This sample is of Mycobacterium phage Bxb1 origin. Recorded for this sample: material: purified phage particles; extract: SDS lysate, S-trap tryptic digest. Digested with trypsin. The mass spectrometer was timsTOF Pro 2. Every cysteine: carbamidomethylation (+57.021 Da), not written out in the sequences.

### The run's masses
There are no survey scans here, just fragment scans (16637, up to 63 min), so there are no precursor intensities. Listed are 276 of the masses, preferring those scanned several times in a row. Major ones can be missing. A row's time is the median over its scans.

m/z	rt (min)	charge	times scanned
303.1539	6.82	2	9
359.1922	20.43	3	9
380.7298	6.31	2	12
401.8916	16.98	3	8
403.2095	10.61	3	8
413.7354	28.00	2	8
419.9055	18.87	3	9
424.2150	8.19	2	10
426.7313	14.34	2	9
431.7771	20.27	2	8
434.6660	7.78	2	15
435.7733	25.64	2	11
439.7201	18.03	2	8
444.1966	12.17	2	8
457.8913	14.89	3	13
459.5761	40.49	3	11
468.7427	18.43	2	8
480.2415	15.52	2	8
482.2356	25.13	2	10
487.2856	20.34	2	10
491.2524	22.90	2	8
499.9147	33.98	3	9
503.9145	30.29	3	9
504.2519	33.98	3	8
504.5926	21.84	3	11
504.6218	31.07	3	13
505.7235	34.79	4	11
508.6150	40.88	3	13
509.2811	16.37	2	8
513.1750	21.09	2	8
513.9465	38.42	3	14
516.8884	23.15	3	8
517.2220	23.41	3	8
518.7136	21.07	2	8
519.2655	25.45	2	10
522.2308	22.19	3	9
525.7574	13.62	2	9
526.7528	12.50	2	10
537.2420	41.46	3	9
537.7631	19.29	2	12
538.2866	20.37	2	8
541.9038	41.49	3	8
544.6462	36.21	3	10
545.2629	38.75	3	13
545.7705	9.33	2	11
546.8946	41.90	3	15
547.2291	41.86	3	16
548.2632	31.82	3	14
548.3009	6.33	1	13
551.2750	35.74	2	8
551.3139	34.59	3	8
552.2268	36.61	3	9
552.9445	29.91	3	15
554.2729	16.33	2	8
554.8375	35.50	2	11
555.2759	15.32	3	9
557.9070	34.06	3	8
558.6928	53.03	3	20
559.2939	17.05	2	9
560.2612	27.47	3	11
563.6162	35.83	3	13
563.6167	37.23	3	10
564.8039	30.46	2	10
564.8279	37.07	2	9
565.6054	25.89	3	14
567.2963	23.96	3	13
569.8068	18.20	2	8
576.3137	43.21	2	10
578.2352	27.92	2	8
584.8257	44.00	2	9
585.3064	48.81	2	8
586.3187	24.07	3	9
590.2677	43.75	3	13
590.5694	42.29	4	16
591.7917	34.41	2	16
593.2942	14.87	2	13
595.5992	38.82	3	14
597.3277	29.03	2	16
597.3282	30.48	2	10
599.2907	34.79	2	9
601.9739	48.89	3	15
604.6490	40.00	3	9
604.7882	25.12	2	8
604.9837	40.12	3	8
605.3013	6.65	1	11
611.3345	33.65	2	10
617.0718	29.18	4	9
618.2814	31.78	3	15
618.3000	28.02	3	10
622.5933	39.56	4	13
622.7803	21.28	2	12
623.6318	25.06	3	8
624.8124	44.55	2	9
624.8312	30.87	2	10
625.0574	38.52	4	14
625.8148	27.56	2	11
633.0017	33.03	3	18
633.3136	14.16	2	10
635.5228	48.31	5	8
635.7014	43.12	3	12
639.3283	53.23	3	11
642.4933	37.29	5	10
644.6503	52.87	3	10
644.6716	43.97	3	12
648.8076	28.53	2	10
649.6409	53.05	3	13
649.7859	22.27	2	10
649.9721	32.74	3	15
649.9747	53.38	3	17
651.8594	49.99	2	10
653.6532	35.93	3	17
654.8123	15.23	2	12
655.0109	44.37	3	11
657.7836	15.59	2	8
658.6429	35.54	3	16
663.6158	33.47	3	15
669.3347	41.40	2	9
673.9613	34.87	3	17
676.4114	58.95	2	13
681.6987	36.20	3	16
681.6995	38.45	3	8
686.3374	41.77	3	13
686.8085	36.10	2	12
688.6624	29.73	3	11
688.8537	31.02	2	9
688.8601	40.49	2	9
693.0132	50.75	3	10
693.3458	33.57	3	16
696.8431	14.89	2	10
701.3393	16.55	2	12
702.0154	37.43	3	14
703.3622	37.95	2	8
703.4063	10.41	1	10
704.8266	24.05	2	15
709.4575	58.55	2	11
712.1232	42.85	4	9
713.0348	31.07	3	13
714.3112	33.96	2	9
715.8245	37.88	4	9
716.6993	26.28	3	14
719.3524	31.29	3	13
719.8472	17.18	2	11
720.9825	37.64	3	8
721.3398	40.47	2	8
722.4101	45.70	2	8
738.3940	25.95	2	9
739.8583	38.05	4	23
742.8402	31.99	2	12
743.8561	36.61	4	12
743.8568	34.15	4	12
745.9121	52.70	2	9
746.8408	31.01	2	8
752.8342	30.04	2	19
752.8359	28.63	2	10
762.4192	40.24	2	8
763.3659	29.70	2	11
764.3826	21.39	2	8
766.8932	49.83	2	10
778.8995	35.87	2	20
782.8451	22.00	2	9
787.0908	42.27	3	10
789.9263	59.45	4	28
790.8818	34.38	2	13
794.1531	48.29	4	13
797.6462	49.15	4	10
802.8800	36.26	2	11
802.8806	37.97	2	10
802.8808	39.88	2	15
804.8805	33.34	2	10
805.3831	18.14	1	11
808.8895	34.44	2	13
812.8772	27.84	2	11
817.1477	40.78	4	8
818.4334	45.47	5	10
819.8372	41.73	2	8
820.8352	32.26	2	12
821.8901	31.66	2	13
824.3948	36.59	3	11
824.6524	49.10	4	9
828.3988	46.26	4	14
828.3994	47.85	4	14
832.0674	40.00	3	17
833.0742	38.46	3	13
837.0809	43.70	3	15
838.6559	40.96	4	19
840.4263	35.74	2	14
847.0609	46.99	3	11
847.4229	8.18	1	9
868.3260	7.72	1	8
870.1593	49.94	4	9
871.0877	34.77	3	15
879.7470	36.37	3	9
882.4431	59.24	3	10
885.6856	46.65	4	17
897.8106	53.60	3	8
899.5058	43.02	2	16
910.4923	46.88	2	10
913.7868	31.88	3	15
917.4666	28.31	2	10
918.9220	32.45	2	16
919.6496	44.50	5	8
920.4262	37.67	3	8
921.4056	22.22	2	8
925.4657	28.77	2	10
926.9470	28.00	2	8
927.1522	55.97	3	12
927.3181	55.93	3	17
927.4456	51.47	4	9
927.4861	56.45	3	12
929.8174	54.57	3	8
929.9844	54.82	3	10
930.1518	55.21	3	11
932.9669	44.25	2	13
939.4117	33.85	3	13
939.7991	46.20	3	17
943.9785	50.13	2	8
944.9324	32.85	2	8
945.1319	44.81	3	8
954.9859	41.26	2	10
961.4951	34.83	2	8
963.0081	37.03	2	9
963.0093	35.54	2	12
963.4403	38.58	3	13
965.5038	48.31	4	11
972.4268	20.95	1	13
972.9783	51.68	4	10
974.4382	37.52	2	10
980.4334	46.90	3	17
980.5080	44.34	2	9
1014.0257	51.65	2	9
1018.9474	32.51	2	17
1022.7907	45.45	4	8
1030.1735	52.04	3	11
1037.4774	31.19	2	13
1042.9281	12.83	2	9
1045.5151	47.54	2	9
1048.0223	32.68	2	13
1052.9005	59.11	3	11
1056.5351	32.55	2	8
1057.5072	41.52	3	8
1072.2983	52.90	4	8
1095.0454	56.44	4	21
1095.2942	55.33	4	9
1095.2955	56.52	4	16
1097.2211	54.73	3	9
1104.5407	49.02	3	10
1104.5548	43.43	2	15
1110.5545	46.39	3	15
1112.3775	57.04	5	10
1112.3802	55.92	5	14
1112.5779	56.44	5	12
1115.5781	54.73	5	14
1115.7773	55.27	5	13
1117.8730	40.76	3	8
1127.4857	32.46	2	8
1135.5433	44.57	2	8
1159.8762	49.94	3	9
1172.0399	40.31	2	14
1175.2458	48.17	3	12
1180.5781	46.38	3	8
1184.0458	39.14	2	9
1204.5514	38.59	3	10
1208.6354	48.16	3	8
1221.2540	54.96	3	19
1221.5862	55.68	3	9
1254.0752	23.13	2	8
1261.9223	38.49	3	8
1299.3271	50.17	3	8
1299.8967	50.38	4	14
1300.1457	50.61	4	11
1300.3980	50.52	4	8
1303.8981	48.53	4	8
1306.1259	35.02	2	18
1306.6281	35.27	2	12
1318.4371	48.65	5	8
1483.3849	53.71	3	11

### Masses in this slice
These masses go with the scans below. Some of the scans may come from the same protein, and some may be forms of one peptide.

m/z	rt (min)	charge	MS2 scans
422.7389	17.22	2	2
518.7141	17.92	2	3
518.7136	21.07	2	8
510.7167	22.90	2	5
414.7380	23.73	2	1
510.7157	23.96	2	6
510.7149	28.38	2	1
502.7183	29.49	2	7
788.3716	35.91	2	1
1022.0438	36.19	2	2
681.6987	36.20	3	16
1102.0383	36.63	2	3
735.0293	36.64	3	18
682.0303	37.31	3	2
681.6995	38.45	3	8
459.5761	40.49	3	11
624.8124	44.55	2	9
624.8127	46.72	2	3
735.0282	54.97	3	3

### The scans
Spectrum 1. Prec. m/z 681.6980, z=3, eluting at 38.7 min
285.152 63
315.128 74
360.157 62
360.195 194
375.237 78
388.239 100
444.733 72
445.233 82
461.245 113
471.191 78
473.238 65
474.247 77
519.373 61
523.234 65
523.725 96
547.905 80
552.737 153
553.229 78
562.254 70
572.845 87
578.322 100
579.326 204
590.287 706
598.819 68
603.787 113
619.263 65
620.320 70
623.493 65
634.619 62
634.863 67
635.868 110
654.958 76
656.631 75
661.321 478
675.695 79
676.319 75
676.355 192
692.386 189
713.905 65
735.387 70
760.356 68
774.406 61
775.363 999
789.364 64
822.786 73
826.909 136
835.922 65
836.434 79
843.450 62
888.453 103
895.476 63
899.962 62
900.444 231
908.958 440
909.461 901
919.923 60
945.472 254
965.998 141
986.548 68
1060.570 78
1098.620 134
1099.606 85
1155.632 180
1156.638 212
Interpretation: LIFGAKPEELGINAETGQR
Probability: 90%
Alternatives: n/a
Peaks accounted for:
* 360.20 = y3
* 461.25 = y4
* 590.29 = y5
* 661.32 = y6
* 775.36 = y7
* 888.45 = y8
* 444.73 = y8++
* 945.47 = y9
* 473.24 = y9++
* 908.96 = y17++
* 1098.62 = b10
* 1155.63 = b11
* 578.32 = b11++
* 634.86 = b12++
* 826.91 = y16-NH3++
* 899.96 = y17-H2O++
* 900.44 = y17-NH3++
* 675.70 = precursor-H2O+++
* 315.13 = int(NAE)
* 445.23 = y8++ isotope
* 909.46 = y17++ isotope
* 1156.64 = b11 isotope

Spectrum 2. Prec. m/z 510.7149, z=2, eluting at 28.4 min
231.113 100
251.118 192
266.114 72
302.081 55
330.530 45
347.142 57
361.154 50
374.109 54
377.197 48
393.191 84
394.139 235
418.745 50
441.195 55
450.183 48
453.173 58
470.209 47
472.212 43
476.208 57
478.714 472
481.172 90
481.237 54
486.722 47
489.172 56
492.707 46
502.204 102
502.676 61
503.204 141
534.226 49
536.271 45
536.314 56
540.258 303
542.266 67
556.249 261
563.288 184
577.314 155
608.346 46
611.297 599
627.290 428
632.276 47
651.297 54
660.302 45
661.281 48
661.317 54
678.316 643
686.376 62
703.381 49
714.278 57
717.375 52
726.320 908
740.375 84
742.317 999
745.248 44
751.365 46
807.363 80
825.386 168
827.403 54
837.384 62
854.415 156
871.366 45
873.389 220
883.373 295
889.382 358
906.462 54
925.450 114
Interpretation: MFDAYM[Oxidation]AR
Probability: 90%
Alternatives: M[Oxidation]FDAYMAR, 5%
Peaks accounted for (top candidate):
* 393.19 = y3
* 556.25 = y4
* 627.29 = y5
* 742.32 = y6
* 889.38 = y7
* 394.14 = b3
* 563.29 = y5-CH4SO
* 678.32 = y6-CH4SO
* 825.39 = y7-CH4SO
* 871.37 = y7-H2O
* 251.12 = a2
* 478.71 = precursor-CH4SO++
* 502.20 = precursor-NH3++

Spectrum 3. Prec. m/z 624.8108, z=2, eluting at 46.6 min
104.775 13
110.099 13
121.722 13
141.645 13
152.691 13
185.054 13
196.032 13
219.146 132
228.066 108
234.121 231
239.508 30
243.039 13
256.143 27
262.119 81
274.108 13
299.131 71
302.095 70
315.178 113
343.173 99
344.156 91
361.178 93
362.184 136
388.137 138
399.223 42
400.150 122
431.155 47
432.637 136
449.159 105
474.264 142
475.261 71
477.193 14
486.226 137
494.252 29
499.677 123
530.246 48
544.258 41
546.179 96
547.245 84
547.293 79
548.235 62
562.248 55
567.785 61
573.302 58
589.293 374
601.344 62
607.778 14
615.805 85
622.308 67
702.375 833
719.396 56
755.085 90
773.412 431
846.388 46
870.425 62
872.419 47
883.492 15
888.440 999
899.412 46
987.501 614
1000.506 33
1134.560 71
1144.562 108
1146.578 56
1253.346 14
Interpretation: NFVDALDALDR
Probability: 99%
Alternatives: n/a
Peaks accounted for:
* 474.26 = y4
* 589.29 = y5
* 702.38 = y6
* 773.41 = y7
* 888.44 = y8
* 987.50 = y9
* 494.25 = y9++
* 1134.56 = y10
* 567.79 = y10++
* 262.12 = b2
* 361.18 = b3
* 547.25 = b5
* 846.39 = b8
* 870.43 = y8-H2O
* 343.17 = b3-H2O
* 344.16 = b3-NH3
* 234.12 = a2
* 615.81 = precursor-H2O++
* 399.22 = int(VDAL)

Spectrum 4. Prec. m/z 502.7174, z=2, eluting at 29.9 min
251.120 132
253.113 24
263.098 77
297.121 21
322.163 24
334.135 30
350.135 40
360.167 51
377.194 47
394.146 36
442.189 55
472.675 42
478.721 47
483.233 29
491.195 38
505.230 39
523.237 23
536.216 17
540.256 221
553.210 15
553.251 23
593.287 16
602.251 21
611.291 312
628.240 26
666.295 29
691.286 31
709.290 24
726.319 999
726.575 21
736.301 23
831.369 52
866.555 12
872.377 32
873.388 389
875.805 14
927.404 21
Against scan 2, the neutral mass is about 16.00 Da lighter. Shifted by that mass: that scan's y3 to 377.19, y4 to 540.26, y5 to 611.29, y6 to 726.32, y7 to 873.39.
Interpretation: MFDAYMAR
Probability: 99%
Alternatives: n/a
Peaks accounted for:
* 377.19 = y3
* 540.26 = y4
* 611.29 = y5
* 726.32 = y6
* 873.39 = y7
* 628.24 = b5
* 360.17 = y3-NH3
* 709.29 = y6-NH3
* 251.12 = a2
* 334.14 = int(FDA)
* 350.14 = int(DAY)

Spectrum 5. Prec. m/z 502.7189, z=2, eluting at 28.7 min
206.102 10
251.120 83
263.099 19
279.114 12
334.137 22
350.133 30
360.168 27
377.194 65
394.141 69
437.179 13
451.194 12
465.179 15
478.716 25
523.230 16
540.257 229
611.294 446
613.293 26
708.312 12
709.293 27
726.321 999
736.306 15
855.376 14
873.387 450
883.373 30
The same precursor as scan 4. Shared peaks include scan 4's y3, y4, y5, y6 and y7.
Interpretation: MFDAYMAR
Probability: 99%
Alternatives: n/a
Peaks accounted for:
* 377.19 = y3
* 540.26 = y4
* 611.29 = y5
* 726.32 = y6
* 873.39 = y7
* 279.11 = b2
* 394.14 = b3
* 465.18 = b4
* 360.17 = y3-NH3
* 523.23 = y4-NH3
* 708.31 = y6-H2O
* 709.29 = y6-NH3
* 855.38 = y7-H2O
* 251.12 = a2
* 263.10 = int(FD)
* 334.14 = int(FDA)
* 350.13 = int(DAY)

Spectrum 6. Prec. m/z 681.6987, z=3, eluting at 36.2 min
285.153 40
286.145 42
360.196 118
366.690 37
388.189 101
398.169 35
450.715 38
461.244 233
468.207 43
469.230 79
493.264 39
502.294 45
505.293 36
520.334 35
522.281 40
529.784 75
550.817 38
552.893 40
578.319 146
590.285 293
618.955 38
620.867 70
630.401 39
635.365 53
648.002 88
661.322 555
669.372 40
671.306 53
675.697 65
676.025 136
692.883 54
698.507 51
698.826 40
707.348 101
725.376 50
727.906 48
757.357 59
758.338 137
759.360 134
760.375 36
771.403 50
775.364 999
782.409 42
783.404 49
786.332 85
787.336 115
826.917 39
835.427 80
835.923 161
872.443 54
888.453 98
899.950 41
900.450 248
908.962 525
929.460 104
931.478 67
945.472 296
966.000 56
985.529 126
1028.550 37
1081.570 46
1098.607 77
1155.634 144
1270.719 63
Same precursor as scan 1, but 2 min earlier. The peaks in common include that scan's y3, y4, y5, y6, y7, y8, y9 and y17++.
Interpretation: LIFGAKPEELGINAETGQR
Probability: 99%
Alternatives: n/a
Peaks accounted for:
* 360.20 = y3
* 461.24 = y4
* 590.29 = y5
* 661.32 = y6
* 775.36 = y7
* 388.19 = y7++
* 888.45 = y8
* 945.47 = y9
* 529.78 = y10++
* 707.35 = y13++
* 771.40 = y14++
* 835.43 = y16++
* 908.96 = y17++
* 502.29 = b5
* 630.40 = b6
* 985.53 = b9
* 493.26 = b9++
* 1098.61 = b10
* 1155.63 = b11
* 578.32 = b11++
* 286.15 = y2-NH3
* 757.36 = y7-H2O
* 758.34 = y7-NH3
* 698.83 = y13-NH3++
* 826.92 = y16-NH3++
* 899.95 = y17-H2O++
* 900.45 = y17-NH3++
* 1081.57 = b10-NH3
* 783.40 = b15-NH3++
* 675.70 = precursor-H2O+++
* 676.03 = precursor-NH3+++
* 285.15 = int(GIN)
* 469.23 = int(PEEL)

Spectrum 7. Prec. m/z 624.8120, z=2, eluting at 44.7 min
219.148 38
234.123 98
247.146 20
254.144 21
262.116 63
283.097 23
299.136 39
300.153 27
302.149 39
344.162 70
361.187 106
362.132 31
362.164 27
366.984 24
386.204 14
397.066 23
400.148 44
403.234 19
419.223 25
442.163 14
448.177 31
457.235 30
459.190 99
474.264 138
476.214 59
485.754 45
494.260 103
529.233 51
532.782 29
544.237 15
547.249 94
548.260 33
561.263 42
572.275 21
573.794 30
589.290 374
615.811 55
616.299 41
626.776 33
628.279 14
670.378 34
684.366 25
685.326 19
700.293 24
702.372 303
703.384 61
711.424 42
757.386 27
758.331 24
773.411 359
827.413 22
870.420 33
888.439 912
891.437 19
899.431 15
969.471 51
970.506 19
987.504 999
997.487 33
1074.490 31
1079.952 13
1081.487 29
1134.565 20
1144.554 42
The same precursor as scan 3, but 2 min earlier. Shared peaks include scan 3's y4, y5, y6, y7, y8, y9, y9++ and y10.
Interpretation: NFVDALDALDR
Probability: 99%
Alternatives: n/a
Peaks accounted for:
* 403.23 = y3
* 474.26 = y4
* 589.29 = y5
* 702.37 = y6
* 773.41 = y7
* 888.44 = y8
* 987.50 = y9
* 494.26 = y9++
* 1134.57 = y10
* 262.12 = b2
* 361.19 = b3
* 476.21 = b4
* 547.25 = b5
* 1074.49 = b10
* 386.20 = y3-NH3
* 457.24 = y4-NH3
* 572.28 = y5-NH3
* 684.37 = y6-H2O
* 870.42 = y8-H2O
* 485.75 = y9-NH3++
* 344.16 = b3-NH3
* 459.19 = b4-NH3
* 529.23 = b5-H2O
* 758.33 = b7-NH3
* 234.12 = a2
* 615.81 = precursor-H2O++
* 616.30 = precursor-NH3++
* 300.15 = int(DAL)

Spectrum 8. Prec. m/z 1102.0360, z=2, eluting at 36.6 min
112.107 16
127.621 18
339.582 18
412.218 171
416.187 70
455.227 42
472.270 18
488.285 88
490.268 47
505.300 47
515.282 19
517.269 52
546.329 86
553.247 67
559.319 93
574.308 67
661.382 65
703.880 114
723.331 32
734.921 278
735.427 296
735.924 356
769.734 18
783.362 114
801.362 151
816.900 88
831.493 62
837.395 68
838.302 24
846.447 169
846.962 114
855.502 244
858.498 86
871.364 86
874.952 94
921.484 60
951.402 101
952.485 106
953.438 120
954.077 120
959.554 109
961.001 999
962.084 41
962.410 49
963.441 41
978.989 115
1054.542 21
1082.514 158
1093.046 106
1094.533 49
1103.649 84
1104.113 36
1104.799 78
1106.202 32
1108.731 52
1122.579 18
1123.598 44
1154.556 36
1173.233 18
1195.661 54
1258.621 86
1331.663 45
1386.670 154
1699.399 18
Interpretation: ILAFEGGEGAHAEQFSAAELR
Probability: 90%
Alternatives: n/a
Peaks accounted for:
* 488.29 = y4
* 559.32 = y5
* 921.48 = y8
* 1258.62 = y11
* 1386.67 = y13
* 953.44 = y18++
* 1082.51 = b11
* 1093.05 = precursor-H2O++

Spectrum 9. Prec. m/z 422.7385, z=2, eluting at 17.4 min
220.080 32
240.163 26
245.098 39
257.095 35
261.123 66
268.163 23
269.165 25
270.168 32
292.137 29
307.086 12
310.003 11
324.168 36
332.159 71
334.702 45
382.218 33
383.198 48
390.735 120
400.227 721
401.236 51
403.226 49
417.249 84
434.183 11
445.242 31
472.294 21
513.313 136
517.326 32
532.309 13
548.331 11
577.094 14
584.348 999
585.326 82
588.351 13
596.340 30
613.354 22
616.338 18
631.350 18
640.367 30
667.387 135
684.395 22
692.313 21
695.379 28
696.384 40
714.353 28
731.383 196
Interpretation: LM[Oxidation]AIPQR
Probability: 98%
Alternatives: n/a
Peaks accounted for:
* 400.23 = y3
* 513.31 = y4
* 584.35 = y5
* 731.38 = y6
* 261.12 = b2
* 332.16 = b3
* 445.24 = b4
* 382.22 = y3-H2O
* 383.20 = y3-NH3
* 667.39 = y6-CH4SO
* 714.35 = y6-NH3
* 268.16 = b3-CH4SO
* 417.25 = a4
* 390.74 = precursor-CH4SO++

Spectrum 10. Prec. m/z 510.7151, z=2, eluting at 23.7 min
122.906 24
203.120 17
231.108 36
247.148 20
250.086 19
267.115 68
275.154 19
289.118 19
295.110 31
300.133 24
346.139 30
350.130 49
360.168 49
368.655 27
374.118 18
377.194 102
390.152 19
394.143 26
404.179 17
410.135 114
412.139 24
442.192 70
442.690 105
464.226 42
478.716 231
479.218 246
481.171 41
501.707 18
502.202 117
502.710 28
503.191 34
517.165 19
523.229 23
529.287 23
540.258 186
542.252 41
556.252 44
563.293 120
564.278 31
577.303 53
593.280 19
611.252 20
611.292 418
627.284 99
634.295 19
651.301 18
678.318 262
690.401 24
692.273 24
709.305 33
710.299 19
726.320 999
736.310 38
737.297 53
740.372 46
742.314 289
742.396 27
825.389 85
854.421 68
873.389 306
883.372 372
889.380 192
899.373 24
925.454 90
Compared with scan 5, the neutral mass is about 15.99 Da heavier. Recurring here: scan 5's y3, y4, y5, y6 and y7. Moved by the same mass: scan 5's b2 to 295.11, b3 to 410.14, b4 to 481.17.
Interpretation: M[Oxidation]FDAYMAR
Probability: 99%
Alternatives: n/a
Peaks accounted for:
* 377.19 = y3
* 540.26 = y4
* 611.29 = y5
* 726.32 = y6
* 873.39 = y7
* 295.11 = b2
* 410.14 = b3
* 481.17 = b4
* 360.17 = y3-NH3
* 523.23 = y4-NH3
* 346.14 = b3-CH4SO
* 267.12 = a2
* 478.72 = precursor-CH4SO++
* 501.71 = precursor-H2O++
* 502.20 = precursor-NH3++
* 350.13 = int(DAY)
* 479.22 = precursor-CH4SO++ isotope

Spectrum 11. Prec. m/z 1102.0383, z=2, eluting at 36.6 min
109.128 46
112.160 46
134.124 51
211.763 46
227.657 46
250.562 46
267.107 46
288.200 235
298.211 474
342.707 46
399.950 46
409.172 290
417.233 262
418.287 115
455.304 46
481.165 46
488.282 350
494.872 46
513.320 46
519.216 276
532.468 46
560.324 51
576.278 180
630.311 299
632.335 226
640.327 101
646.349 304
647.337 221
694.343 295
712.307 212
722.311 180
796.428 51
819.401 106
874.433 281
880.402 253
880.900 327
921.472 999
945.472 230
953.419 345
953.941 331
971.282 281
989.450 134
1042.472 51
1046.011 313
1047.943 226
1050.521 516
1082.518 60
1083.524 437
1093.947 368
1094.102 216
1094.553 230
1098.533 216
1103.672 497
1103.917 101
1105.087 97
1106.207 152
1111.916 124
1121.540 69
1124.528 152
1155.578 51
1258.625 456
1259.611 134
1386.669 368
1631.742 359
The same precursor as scan 8 and at about the same time. Recurring here: that scan's b11, y4, y8, y11, y13 and y18++.
Interpretation: ILAFEGGEGAHAEQFSAAELR
Probability: 99%
Alternatives: n/a
Peaks accounted for:
* 288.20 = y2
* 488.28 = y4
* 646.35 = y6
* 921.47 = y8
* 1050.52 = y9
* 1121.54 = y10
* 1258.63 = y11
* 1386.67 = y13
* 953.42 = y18++
* 298.21 = b3
* 874.43 = b9
* 945.47 = b10
* 1082.52 = b11

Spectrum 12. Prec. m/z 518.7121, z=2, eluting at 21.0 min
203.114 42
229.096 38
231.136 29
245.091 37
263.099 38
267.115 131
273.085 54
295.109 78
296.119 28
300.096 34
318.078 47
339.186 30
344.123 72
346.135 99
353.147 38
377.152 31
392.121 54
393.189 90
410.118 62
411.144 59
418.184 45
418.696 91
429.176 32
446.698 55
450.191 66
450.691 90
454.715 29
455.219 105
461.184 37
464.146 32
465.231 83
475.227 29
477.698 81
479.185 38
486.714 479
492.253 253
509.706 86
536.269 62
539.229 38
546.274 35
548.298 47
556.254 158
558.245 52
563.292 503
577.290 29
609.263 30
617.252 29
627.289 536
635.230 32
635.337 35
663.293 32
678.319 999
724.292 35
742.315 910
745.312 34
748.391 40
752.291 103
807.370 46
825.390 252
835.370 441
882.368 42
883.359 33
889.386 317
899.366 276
Relative to scan 10, the neutral mass is about 15.99 Da heavier. Shared peaks include that scan's b2. Shifted by that mass: scan 10's y3 to 393.19, y4 to 556.25, y5 to 627.29, y6 to 742.32, y7 to 889.39.
Interpretation: M[Oxidation]FDAYM[Oxidation]AR
Probability: 99%
Alternatives: n/a
Peaks accounted for:
* 393.19 = y3
* 556.25 = y4
* 627.29 = y5
* 742.32 = y6
* 889.39 = y7
* 295.11 = b2
* 492.25 = y4-CH4SO
* 539.23 = y4-NH3
* 563.29 = y5-CH4SO
* 678.32 = y6-CH4SO
* 825.39 = y7-CH4SO
* 392.12 = b3-H2O
* 267.12 = a2
* 486.71 = precursor-CH4SO++
* 509.71 = precursor-H2O++

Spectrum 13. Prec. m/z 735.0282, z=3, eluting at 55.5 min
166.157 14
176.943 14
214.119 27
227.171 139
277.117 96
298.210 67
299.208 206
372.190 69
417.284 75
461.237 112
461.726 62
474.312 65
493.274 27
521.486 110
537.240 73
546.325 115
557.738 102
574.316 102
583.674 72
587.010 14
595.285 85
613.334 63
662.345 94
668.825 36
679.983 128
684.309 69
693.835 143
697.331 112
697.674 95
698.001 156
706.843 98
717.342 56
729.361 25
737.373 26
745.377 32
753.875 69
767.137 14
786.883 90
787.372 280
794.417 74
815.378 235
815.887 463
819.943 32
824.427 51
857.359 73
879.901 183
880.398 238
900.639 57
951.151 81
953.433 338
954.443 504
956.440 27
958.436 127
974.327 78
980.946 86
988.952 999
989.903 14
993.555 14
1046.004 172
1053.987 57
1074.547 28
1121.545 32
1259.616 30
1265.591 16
The same neutral mass as scan 11, in a different charge state, but 19 min later. Shared peaks include scan 11's b3, y10 and y18++.
Interpretation: ILAFEGGEGAHAEQFSAAELR
Probability: 90%
Alternatives: n/a
Peaks accounted for:
* 461.24 = y8++
* 1121.55 = y10
* 693.84 = y13++
* 815.38 = y16++
* 879.90 = y17++
* 953.43 = y18++
* 988.95 = y19++
* 697.33 = y20+++
* 227.17 = b2
* 298.21 = b3
* 574.32 = b5
* 958.44 = b19++
* 613.33 = b6-H2O
* 546.33 = a5
* 729.36 = precursor-NH3+++
* 880.40 = y17++ isotope

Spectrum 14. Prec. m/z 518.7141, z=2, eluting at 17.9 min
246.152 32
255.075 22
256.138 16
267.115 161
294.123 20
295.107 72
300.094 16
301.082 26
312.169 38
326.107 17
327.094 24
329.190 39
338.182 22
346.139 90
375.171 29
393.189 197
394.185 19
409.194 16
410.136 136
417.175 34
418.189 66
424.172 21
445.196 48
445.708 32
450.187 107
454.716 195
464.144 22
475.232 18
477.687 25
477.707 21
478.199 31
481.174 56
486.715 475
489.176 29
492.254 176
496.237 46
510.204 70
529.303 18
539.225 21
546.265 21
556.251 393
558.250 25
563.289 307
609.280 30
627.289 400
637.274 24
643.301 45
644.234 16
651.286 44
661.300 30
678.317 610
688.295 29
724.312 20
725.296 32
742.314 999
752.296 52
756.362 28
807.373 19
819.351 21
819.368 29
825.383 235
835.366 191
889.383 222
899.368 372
Same precursor as scan 12, but 3 min earlier. Shared peaks include that scan's b2, y3, y4, y5, y6 and y7.
Interpretation: M[Oxidation]FDAYM[Oxidation]AR
Probability: 99%
Alternatives: n/a
Peaks accounted for:
* 246.15 = y2
* 393.19 = y3
* 556.25 = y4
* 627.29 = y5
* 742.31 = y6
* 889.38 = y7
* 445.20 = y7++
* 295.11 = b2
* 410.14 = b3
* 481.17 = b4
* 644.23 = b5
* 329.19 = y3-CH4SO
* 492.25 = y4-CH4SO
* 539.23 = y4-NH3
* 563.29 = y5-CH4SO
* 678.32 = y6-CH4SO
* 724.31 = y6-H2O
* 725.30 = y6-NH3
* 825.38 = y7-CH4SO
* 346.14 = b3-CH4SO
* 417.18 = b4-CH4SO
* 267.12 = a2
* 486.72 = precursor-CH4SO++
* 510.20 = precursor-NH3++

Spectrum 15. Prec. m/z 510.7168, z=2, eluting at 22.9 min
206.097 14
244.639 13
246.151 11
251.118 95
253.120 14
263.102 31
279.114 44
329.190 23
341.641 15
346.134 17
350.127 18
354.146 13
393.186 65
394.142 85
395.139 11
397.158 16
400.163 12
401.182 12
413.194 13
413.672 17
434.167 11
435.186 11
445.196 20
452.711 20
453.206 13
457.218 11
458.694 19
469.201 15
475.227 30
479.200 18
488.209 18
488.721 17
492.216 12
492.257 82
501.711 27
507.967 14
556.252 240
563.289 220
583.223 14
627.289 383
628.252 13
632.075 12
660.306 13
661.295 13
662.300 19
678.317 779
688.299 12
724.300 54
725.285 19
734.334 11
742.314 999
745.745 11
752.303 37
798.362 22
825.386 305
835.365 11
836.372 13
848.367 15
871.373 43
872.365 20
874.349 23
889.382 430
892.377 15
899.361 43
The same precursor as scan 2, but 5 min earlier. Recurring here: scan 2's b3, y3, y4, y5, y6 and y7.
Interpretation: MFDAYM[Oxidation]AR
Probability: 99%
Alternatives: n/a
Peaks accounted for:
* 246.15 = y2
* 393.19 = y3
* 556.25 = y4
* 627.29 = y5
* 742.31 = y6
* 889.38 = y7
* 445.20 = y7++
* 279.11 = b2
* 394.14 = b3
* 329.19 = y3-CH4SO
* 492.26 = y4-CH4SO
* 563.29 = y5-CH4SO
* 678.32 = y6-CH4SO
* 724.30 = y6-H2O
* 725.29 = y6-NH3
* 825.39 = y7-CH4SO
* 871.37 = y7-H2O
* 872.37 = y7-NH3
* 413.19 = y7-CH4SO++
* 251.12 = a2
* 501.71 = precursor-H2O++
* 263.10 = int(FD)

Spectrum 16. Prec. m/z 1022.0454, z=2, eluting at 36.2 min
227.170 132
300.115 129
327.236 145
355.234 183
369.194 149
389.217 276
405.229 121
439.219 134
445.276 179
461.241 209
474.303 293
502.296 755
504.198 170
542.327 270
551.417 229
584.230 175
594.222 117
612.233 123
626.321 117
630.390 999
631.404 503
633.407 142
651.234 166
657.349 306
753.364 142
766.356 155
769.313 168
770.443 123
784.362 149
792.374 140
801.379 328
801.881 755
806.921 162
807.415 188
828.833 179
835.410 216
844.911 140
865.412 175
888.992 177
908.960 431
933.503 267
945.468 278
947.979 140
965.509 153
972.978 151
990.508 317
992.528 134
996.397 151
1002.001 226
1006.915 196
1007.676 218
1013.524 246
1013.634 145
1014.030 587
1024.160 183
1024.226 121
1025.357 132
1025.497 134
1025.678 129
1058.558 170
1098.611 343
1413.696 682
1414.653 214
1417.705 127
Same neutral mass as scan 6, at another charge and at about the same time. Shared peaks include scan 6's b5, b6, b10, y4, y9, y16++ and y17++.
Interpretation: LIFGAKPEELGINAETGQR
Probability: 90%
Alternatives: n/a
Peaks accounted for:
* 461.24 = y4
* 945.47 = y9
* 1058.56 = y10
* 1413.70 = y13
* 806.92 = y15++
* 835.41 = y16++
* 908.96 = y17++
* 965.51 = y18++
* 227.17 = b2
* 502.30 = b5
* 630.39 = b6
* 1098.61 = b10
* 474.30 = a5
* 1013.52 = precursor-NH3++
* 389.22 = int(IFGA)
* 1014.03 = precursor-NH3++ isotope

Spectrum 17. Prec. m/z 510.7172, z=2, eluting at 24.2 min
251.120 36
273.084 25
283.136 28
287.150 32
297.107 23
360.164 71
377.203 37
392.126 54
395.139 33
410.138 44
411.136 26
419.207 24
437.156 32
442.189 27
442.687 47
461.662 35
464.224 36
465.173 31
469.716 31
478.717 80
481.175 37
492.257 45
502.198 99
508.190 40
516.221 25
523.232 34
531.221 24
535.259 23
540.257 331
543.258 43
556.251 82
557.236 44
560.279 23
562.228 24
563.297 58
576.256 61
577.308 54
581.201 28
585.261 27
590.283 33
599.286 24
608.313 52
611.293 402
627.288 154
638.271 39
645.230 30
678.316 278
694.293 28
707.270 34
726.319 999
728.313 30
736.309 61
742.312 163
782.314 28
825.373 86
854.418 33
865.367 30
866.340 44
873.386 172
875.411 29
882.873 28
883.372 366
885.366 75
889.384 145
The same precursor as scan 10 and at about the same time. The peaks in common include that scan's b3, b4, y4, y5, y6 and y7.
Interpretation: M[Oxidation]FDAYMAR
Probability: 99%
Alternatives: n/a
Peaks accounted for:
* 540.26 = y4
* 611.29 = y5
* 726.32 = y6
* 873.39 = y7
* 410.14 = b3
* 481.18 = b4
* 360.16 = y3-NH3
* 523.23 = y4-NH3
* 392.13 = b3-H2O
* 782.31 = b7-CH4SO
* 478.72 = precursor-CH4SO++
* 502.20 = precursor-NH3++

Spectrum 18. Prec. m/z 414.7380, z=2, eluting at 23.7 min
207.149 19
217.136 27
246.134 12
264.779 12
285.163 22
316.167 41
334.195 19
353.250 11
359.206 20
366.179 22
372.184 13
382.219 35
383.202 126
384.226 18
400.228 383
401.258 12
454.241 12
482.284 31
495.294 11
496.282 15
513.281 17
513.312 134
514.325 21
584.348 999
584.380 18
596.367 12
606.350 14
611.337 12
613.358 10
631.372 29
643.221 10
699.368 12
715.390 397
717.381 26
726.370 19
Against scan 9, the neutral mass is about 16.00 Da lighter. Recurring here: scan 9's y3, y4 and y5. Moved by the same mass: that scan's y6 to 715.39.
Interpretation: LMAIPQR
Probability: 99%
Alternatives: n/a
Peaks accounted for:
* 400.23 = y3
* 513.31 = y4
* 584.35 = y5
* 715.39 = y6
* 316.17 = b3
* 285.16 = y2-H2O
* 382.22 = y3-H2O
* 383.20 = y3-NH3
* 496.28 = y4-NH3
* 217.14 = a2

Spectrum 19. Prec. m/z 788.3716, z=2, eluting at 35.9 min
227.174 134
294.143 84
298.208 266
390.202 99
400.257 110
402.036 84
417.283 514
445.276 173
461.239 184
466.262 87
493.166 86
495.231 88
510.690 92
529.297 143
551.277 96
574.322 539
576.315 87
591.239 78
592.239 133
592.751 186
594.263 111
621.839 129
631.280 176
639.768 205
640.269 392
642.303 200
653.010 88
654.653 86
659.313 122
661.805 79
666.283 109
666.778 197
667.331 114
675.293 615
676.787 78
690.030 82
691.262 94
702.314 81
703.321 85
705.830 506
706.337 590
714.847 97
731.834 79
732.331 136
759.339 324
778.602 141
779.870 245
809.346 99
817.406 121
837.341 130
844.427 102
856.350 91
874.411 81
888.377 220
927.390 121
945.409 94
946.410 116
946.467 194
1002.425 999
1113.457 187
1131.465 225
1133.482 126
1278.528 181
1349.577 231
Relative to scan 8, the neutral mass is about 627.33 Da lighter. Moved by the same mass, divided by the ion's charge: that scan's y11 to 631.28 (y5 here), y13 to 759.34 (y7 here), y18++ to 639.77 (y12++ here).
Interpretation: ILAFEGGEGAHAEQF
Probability: 99%
Alternatives: n/a
Peaks accounted for:
* 294.14 = y2
* 631.28 = y5
* 702.31 = y6
* 759.34 = y7
* 888.38 = y8
* 945.41 = y9
* 1002.43 = y10
* 1131.47 = y11
* 1278.53 = y12
* 639.77 = y12++
* 1349.58 = y13
* 675.29 = y13++
* 731.83 = y14++
* 227.17 = b2
* 298.21 = b3
* 445.28 = b4
* 574.32 = b5
* 817.41 = b8
* 874.41 = b9
* 705.83 = b14++
* 927.39 = y9-H2O
* 1113.46 = y11-H2O
* 666.28 = y13-H2O++
* 666.78 = y13-NH3++
* 417.28 = a4
* 779.87 = precursor-NH3++
* 461.24 = int(LAFE)
* 706.34 = b14++ isotope
* 732.33 = y14++ isotope

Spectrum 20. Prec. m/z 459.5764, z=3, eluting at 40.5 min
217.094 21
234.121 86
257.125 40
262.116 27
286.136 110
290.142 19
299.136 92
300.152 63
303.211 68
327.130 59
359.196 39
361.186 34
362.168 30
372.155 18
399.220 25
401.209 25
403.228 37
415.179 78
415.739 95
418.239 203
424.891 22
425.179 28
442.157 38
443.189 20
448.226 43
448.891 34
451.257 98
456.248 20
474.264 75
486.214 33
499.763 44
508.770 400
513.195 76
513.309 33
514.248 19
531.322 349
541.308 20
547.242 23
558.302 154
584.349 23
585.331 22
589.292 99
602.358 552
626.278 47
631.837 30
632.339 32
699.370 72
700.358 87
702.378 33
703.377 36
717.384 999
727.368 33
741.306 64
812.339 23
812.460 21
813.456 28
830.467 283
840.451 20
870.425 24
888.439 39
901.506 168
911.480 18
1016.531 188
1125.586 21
Against scan 7, the neutral mass is about 128.10 Da heavier. Recurring here: scan 7's b2, b3 and b5. Shifted by that mass: scan 7's y3 to 531.32 (y4 here), y4 to 602.36 (y5 here), y5 to 717.38 (y6 here), y6 to 830.47 (y7 here), y7 to 901.51 (y8 here).
Interpretation: NFVDALDALDRK
Probability: 99%
Alternatives: n/a
Peaks accounted for:
* 303.21 = y2
* 418.24 = y3
* 531.32 = y4
* 602.36 = y5
* 717.38 = y6
* 359.20 = y6++
* 830.47 = y7
* 415.74 = y7++
* 901.51 = y8
* 451.26 = y8++
* 1016.53 = y9
* 508.77 = y9++
* 558.30 = y10++
* 631.84 = y11++
* 262.12 = b2
* 361.19 = b3
* 547.24 = b5
* 401.21 = y3-NH3
* 513.31 = y4-H2O
* 584.35 = y5-H2O
* 585.33 = y5-NH3
* 699.37 = y6-H2O
* 700.36 = y6-NH3
* 812.46 = y7-H2O
* 499.76 = y9-H2O++
* 234.12 = a2
* 286.14 = int(VDA)
* 300.15 = int(DAL)
* 362.17 = int(FVD)
* 399.22 = int(VDAL)
* 415.18 = int(DALD)
* 632.34 = y11++ isotope

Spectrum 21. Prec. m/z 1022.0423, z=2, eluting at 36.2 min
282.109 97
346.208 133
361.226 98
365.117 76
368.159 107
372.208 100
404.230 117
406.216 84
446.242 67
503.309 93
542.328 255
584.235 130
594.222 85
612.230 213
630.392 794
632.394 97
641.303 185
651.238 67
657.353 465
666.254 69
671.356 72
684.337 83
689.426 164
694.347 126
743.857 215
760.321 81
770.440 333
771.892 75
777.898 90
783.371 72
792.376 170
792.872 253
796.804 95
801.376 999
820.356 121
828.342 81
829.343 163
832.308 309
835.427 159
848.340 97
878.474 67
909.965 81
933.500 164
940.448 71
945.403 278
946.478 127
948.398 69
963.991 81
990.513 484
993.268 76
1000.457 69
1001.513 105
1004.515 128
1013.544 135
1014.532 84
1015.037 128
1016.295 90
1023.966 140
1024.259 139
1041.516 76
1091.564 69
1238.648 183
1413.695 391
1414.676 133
Same precursor as scan 16 and at about the same time. Shared peaks include that scan's b6, y13 and y16++.
Interpretation: LIFGAKPEELGINAETGQR
Probability: 60%
Alternatives: n/a
Peaks accounted for:
* 1413.70 = y13
* 835.43 = y16++
* 630.39 = b6
* 1041.52 = y10-NH3
* 1013.54 = precursor-NH3++

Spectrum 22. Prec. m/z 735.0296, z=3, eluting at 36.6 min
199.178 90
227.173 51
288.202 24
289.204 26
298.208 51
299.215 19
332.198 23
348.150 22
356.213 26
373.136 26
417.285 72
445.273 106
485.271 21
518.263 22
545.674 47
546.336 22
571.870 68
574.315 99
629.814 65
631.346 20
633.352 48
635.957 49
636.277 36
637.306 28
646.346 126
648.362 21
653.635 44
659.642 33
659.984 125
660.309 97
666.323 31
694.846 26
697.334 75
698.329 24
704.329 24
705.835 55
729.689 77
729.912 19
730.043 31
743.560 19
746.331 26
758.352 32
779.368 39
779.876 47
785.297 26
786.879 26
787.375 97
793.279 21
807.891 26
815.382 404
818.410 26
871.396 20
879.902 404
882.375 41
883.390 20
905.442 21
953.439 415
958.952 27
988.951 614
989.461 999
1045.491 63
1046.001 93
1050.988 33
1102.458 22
Same precursor as scan 13, but 19 min earlier. The peaks in common include scan 13's b2, b3, b5, y16++, y17++, y18++ and y19++.
Interpretation: ILAFEGGEGAHAEQFSAAELR
Probability: 99%
Alternatives: n/a
Peaks accounted for:
* 288.20 = y2
* 646.35 = y6
* 629.81 = y11++
* 758.35 = y14++
* 786.88 = y15++
* 815.38 = y16++
* 879.90 = y17++
* 953.44 = y18++
* 635.96 = y18+++
* 988.95 = y19++
* 659.64 = y19+++
* 1045.49 = y20++
* 227.17 = b2
* 298.21 = b3
* 445.27 = b4
* 574.32 = b5
* 631.35 = b6
* 705.84 = b14++
* 779.37 = b15++
* 871.40 = y17-NH3++
* 697.33 = b14-NH3++
* 199.18 = a2
* 417.29 = a4
* 332.20 = int(LAF)
* 373.14 = int(EGGE)
* 779.88 = b15++ isotope
* 989.46 = y19++ isotope
* 1046.00 = y20++ isotope

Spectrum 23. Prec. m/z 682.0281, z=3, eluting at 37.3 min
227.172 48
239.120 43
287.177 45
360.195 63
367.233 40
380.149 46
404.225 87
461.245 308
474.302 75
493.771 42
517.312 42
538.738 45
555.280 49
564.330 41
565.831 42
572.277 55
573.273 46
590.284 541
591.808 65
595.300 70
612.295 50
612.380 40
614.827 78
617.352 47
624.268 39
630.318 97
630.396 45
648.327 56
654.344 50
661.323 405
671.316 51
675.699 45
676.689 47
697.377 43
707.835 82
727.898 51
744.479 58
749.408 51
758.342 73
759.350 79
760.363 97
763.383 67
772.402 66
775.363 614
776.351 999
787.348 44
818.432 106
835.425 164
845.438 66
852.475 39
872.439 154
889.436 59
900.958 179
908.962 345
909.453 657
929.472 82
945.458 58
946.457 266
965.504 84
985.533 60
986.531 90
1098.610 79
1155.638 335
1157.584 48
Relative to scan 16, this peptide measures about 0.99 Da heavier. Shared peaks include scan 16's b2, b6, b10 and y4. Shifted by that mass, divided by the ion's charge: that scan's y9 to 946.46, y17++ to 909.45.
Interpretation: LIFGAKPEELGIN[Deamidated]AETGQR
Probability: 95%
Alternatives: n/a
Peaks accounted for:
* 360.20 = y3
* 461.25 = y4
* 590.28 = y5
* 661.32 = y6
* 776.35 = y7
* 889.44 = y8
* 946.46 = y9
* 707.84 = y13++
* 909.45 = y17++
* 227.17 = b2
* 630.40 = b6
* 985.53 = b9
* 1098.61 = b10
* 1155.64 = b11
* 727.90 = b14++
* 572.28 = y5-H2O
* 758.34 = y7-H2O
* 763.38 = y14-NH3++
* 612.38 = b6-H2O

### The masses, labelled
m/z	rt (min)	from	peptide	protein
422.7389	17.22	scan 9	LM[Oxidation]AIPQR	Portal protein (Q9B0B0)
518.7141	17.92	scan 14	M[Oxidation]FDAYM[Oxidation]AR	Portal protein (Q9B0B0)
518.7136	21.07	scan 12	M[Oxidation]FDAYM[Oxidation]AR	Portal protein (Q9B0B0)
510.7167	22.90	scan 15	MFDAYM[Oxidation]AR	Portal protein (Q9B0B0)
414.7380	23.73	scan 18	LMAIPQR	Portal protein (Q9B0B0)
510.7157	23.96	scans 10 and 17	M[Oxidation]FDAYMAR	Portal protein (Q9B0B0)
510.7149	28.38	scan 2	MFDAYM[Oxidation]AR (site uncertain)	Portal protein (Q9B0B0)
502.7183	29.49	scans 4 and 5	MFDAYMAR	Portal protein (Q9B0B0)
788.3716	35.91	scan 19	ILAFEGGEGAHAEQF	Portal protein (Q9B0B0)
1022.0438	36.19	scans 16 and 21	LIFGAKPEELGINAETGQR	Portal protein (Q9B0B0)
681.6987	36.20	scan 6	LIFGAKPEELGINAETGQR	Portal protein (Q9B0B0)
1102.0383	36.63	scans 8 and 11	ILAFEGGEGAHAEQFSAAELR	Portal protein (Q9B0B0)
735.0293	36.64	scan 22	ILAFEGGEGAHAEQFSAAELR	Portal protein (Q9B0B0)
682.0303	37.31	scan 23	LIFGAKPEELGIN[Deamidated]AETGQR	Portal protein (Q9B0B0)
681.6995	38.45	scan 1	LIFGAKPEELGINAETGQR	Portal protein (Q9B0B0)
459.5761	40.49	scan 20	NFVDALDALDRK	Portal protein (Q9B0B0)
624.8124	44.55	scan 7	NFVDALDALDR	Portal protein (Q9B0B0)
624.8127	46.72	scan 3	NFVDALDALDR	Portal protein (Q9B0B0)
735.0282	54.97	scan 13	ILAFEGGEGAHAEQFSAAELR	Portal protein (Q9B0B0)

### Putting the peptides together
- Scans 1, 2, 3, 4, 5, 6, 7, 8, 9, 10, 11, 12, 13, 14, 15, 16, 17, 18, 19, 20, 22 and 23: 7 peptides of Portal protein (11, Q9B0B0). These scans cover residues 259-325 of its 488 residues. Scan 21 may belong here too.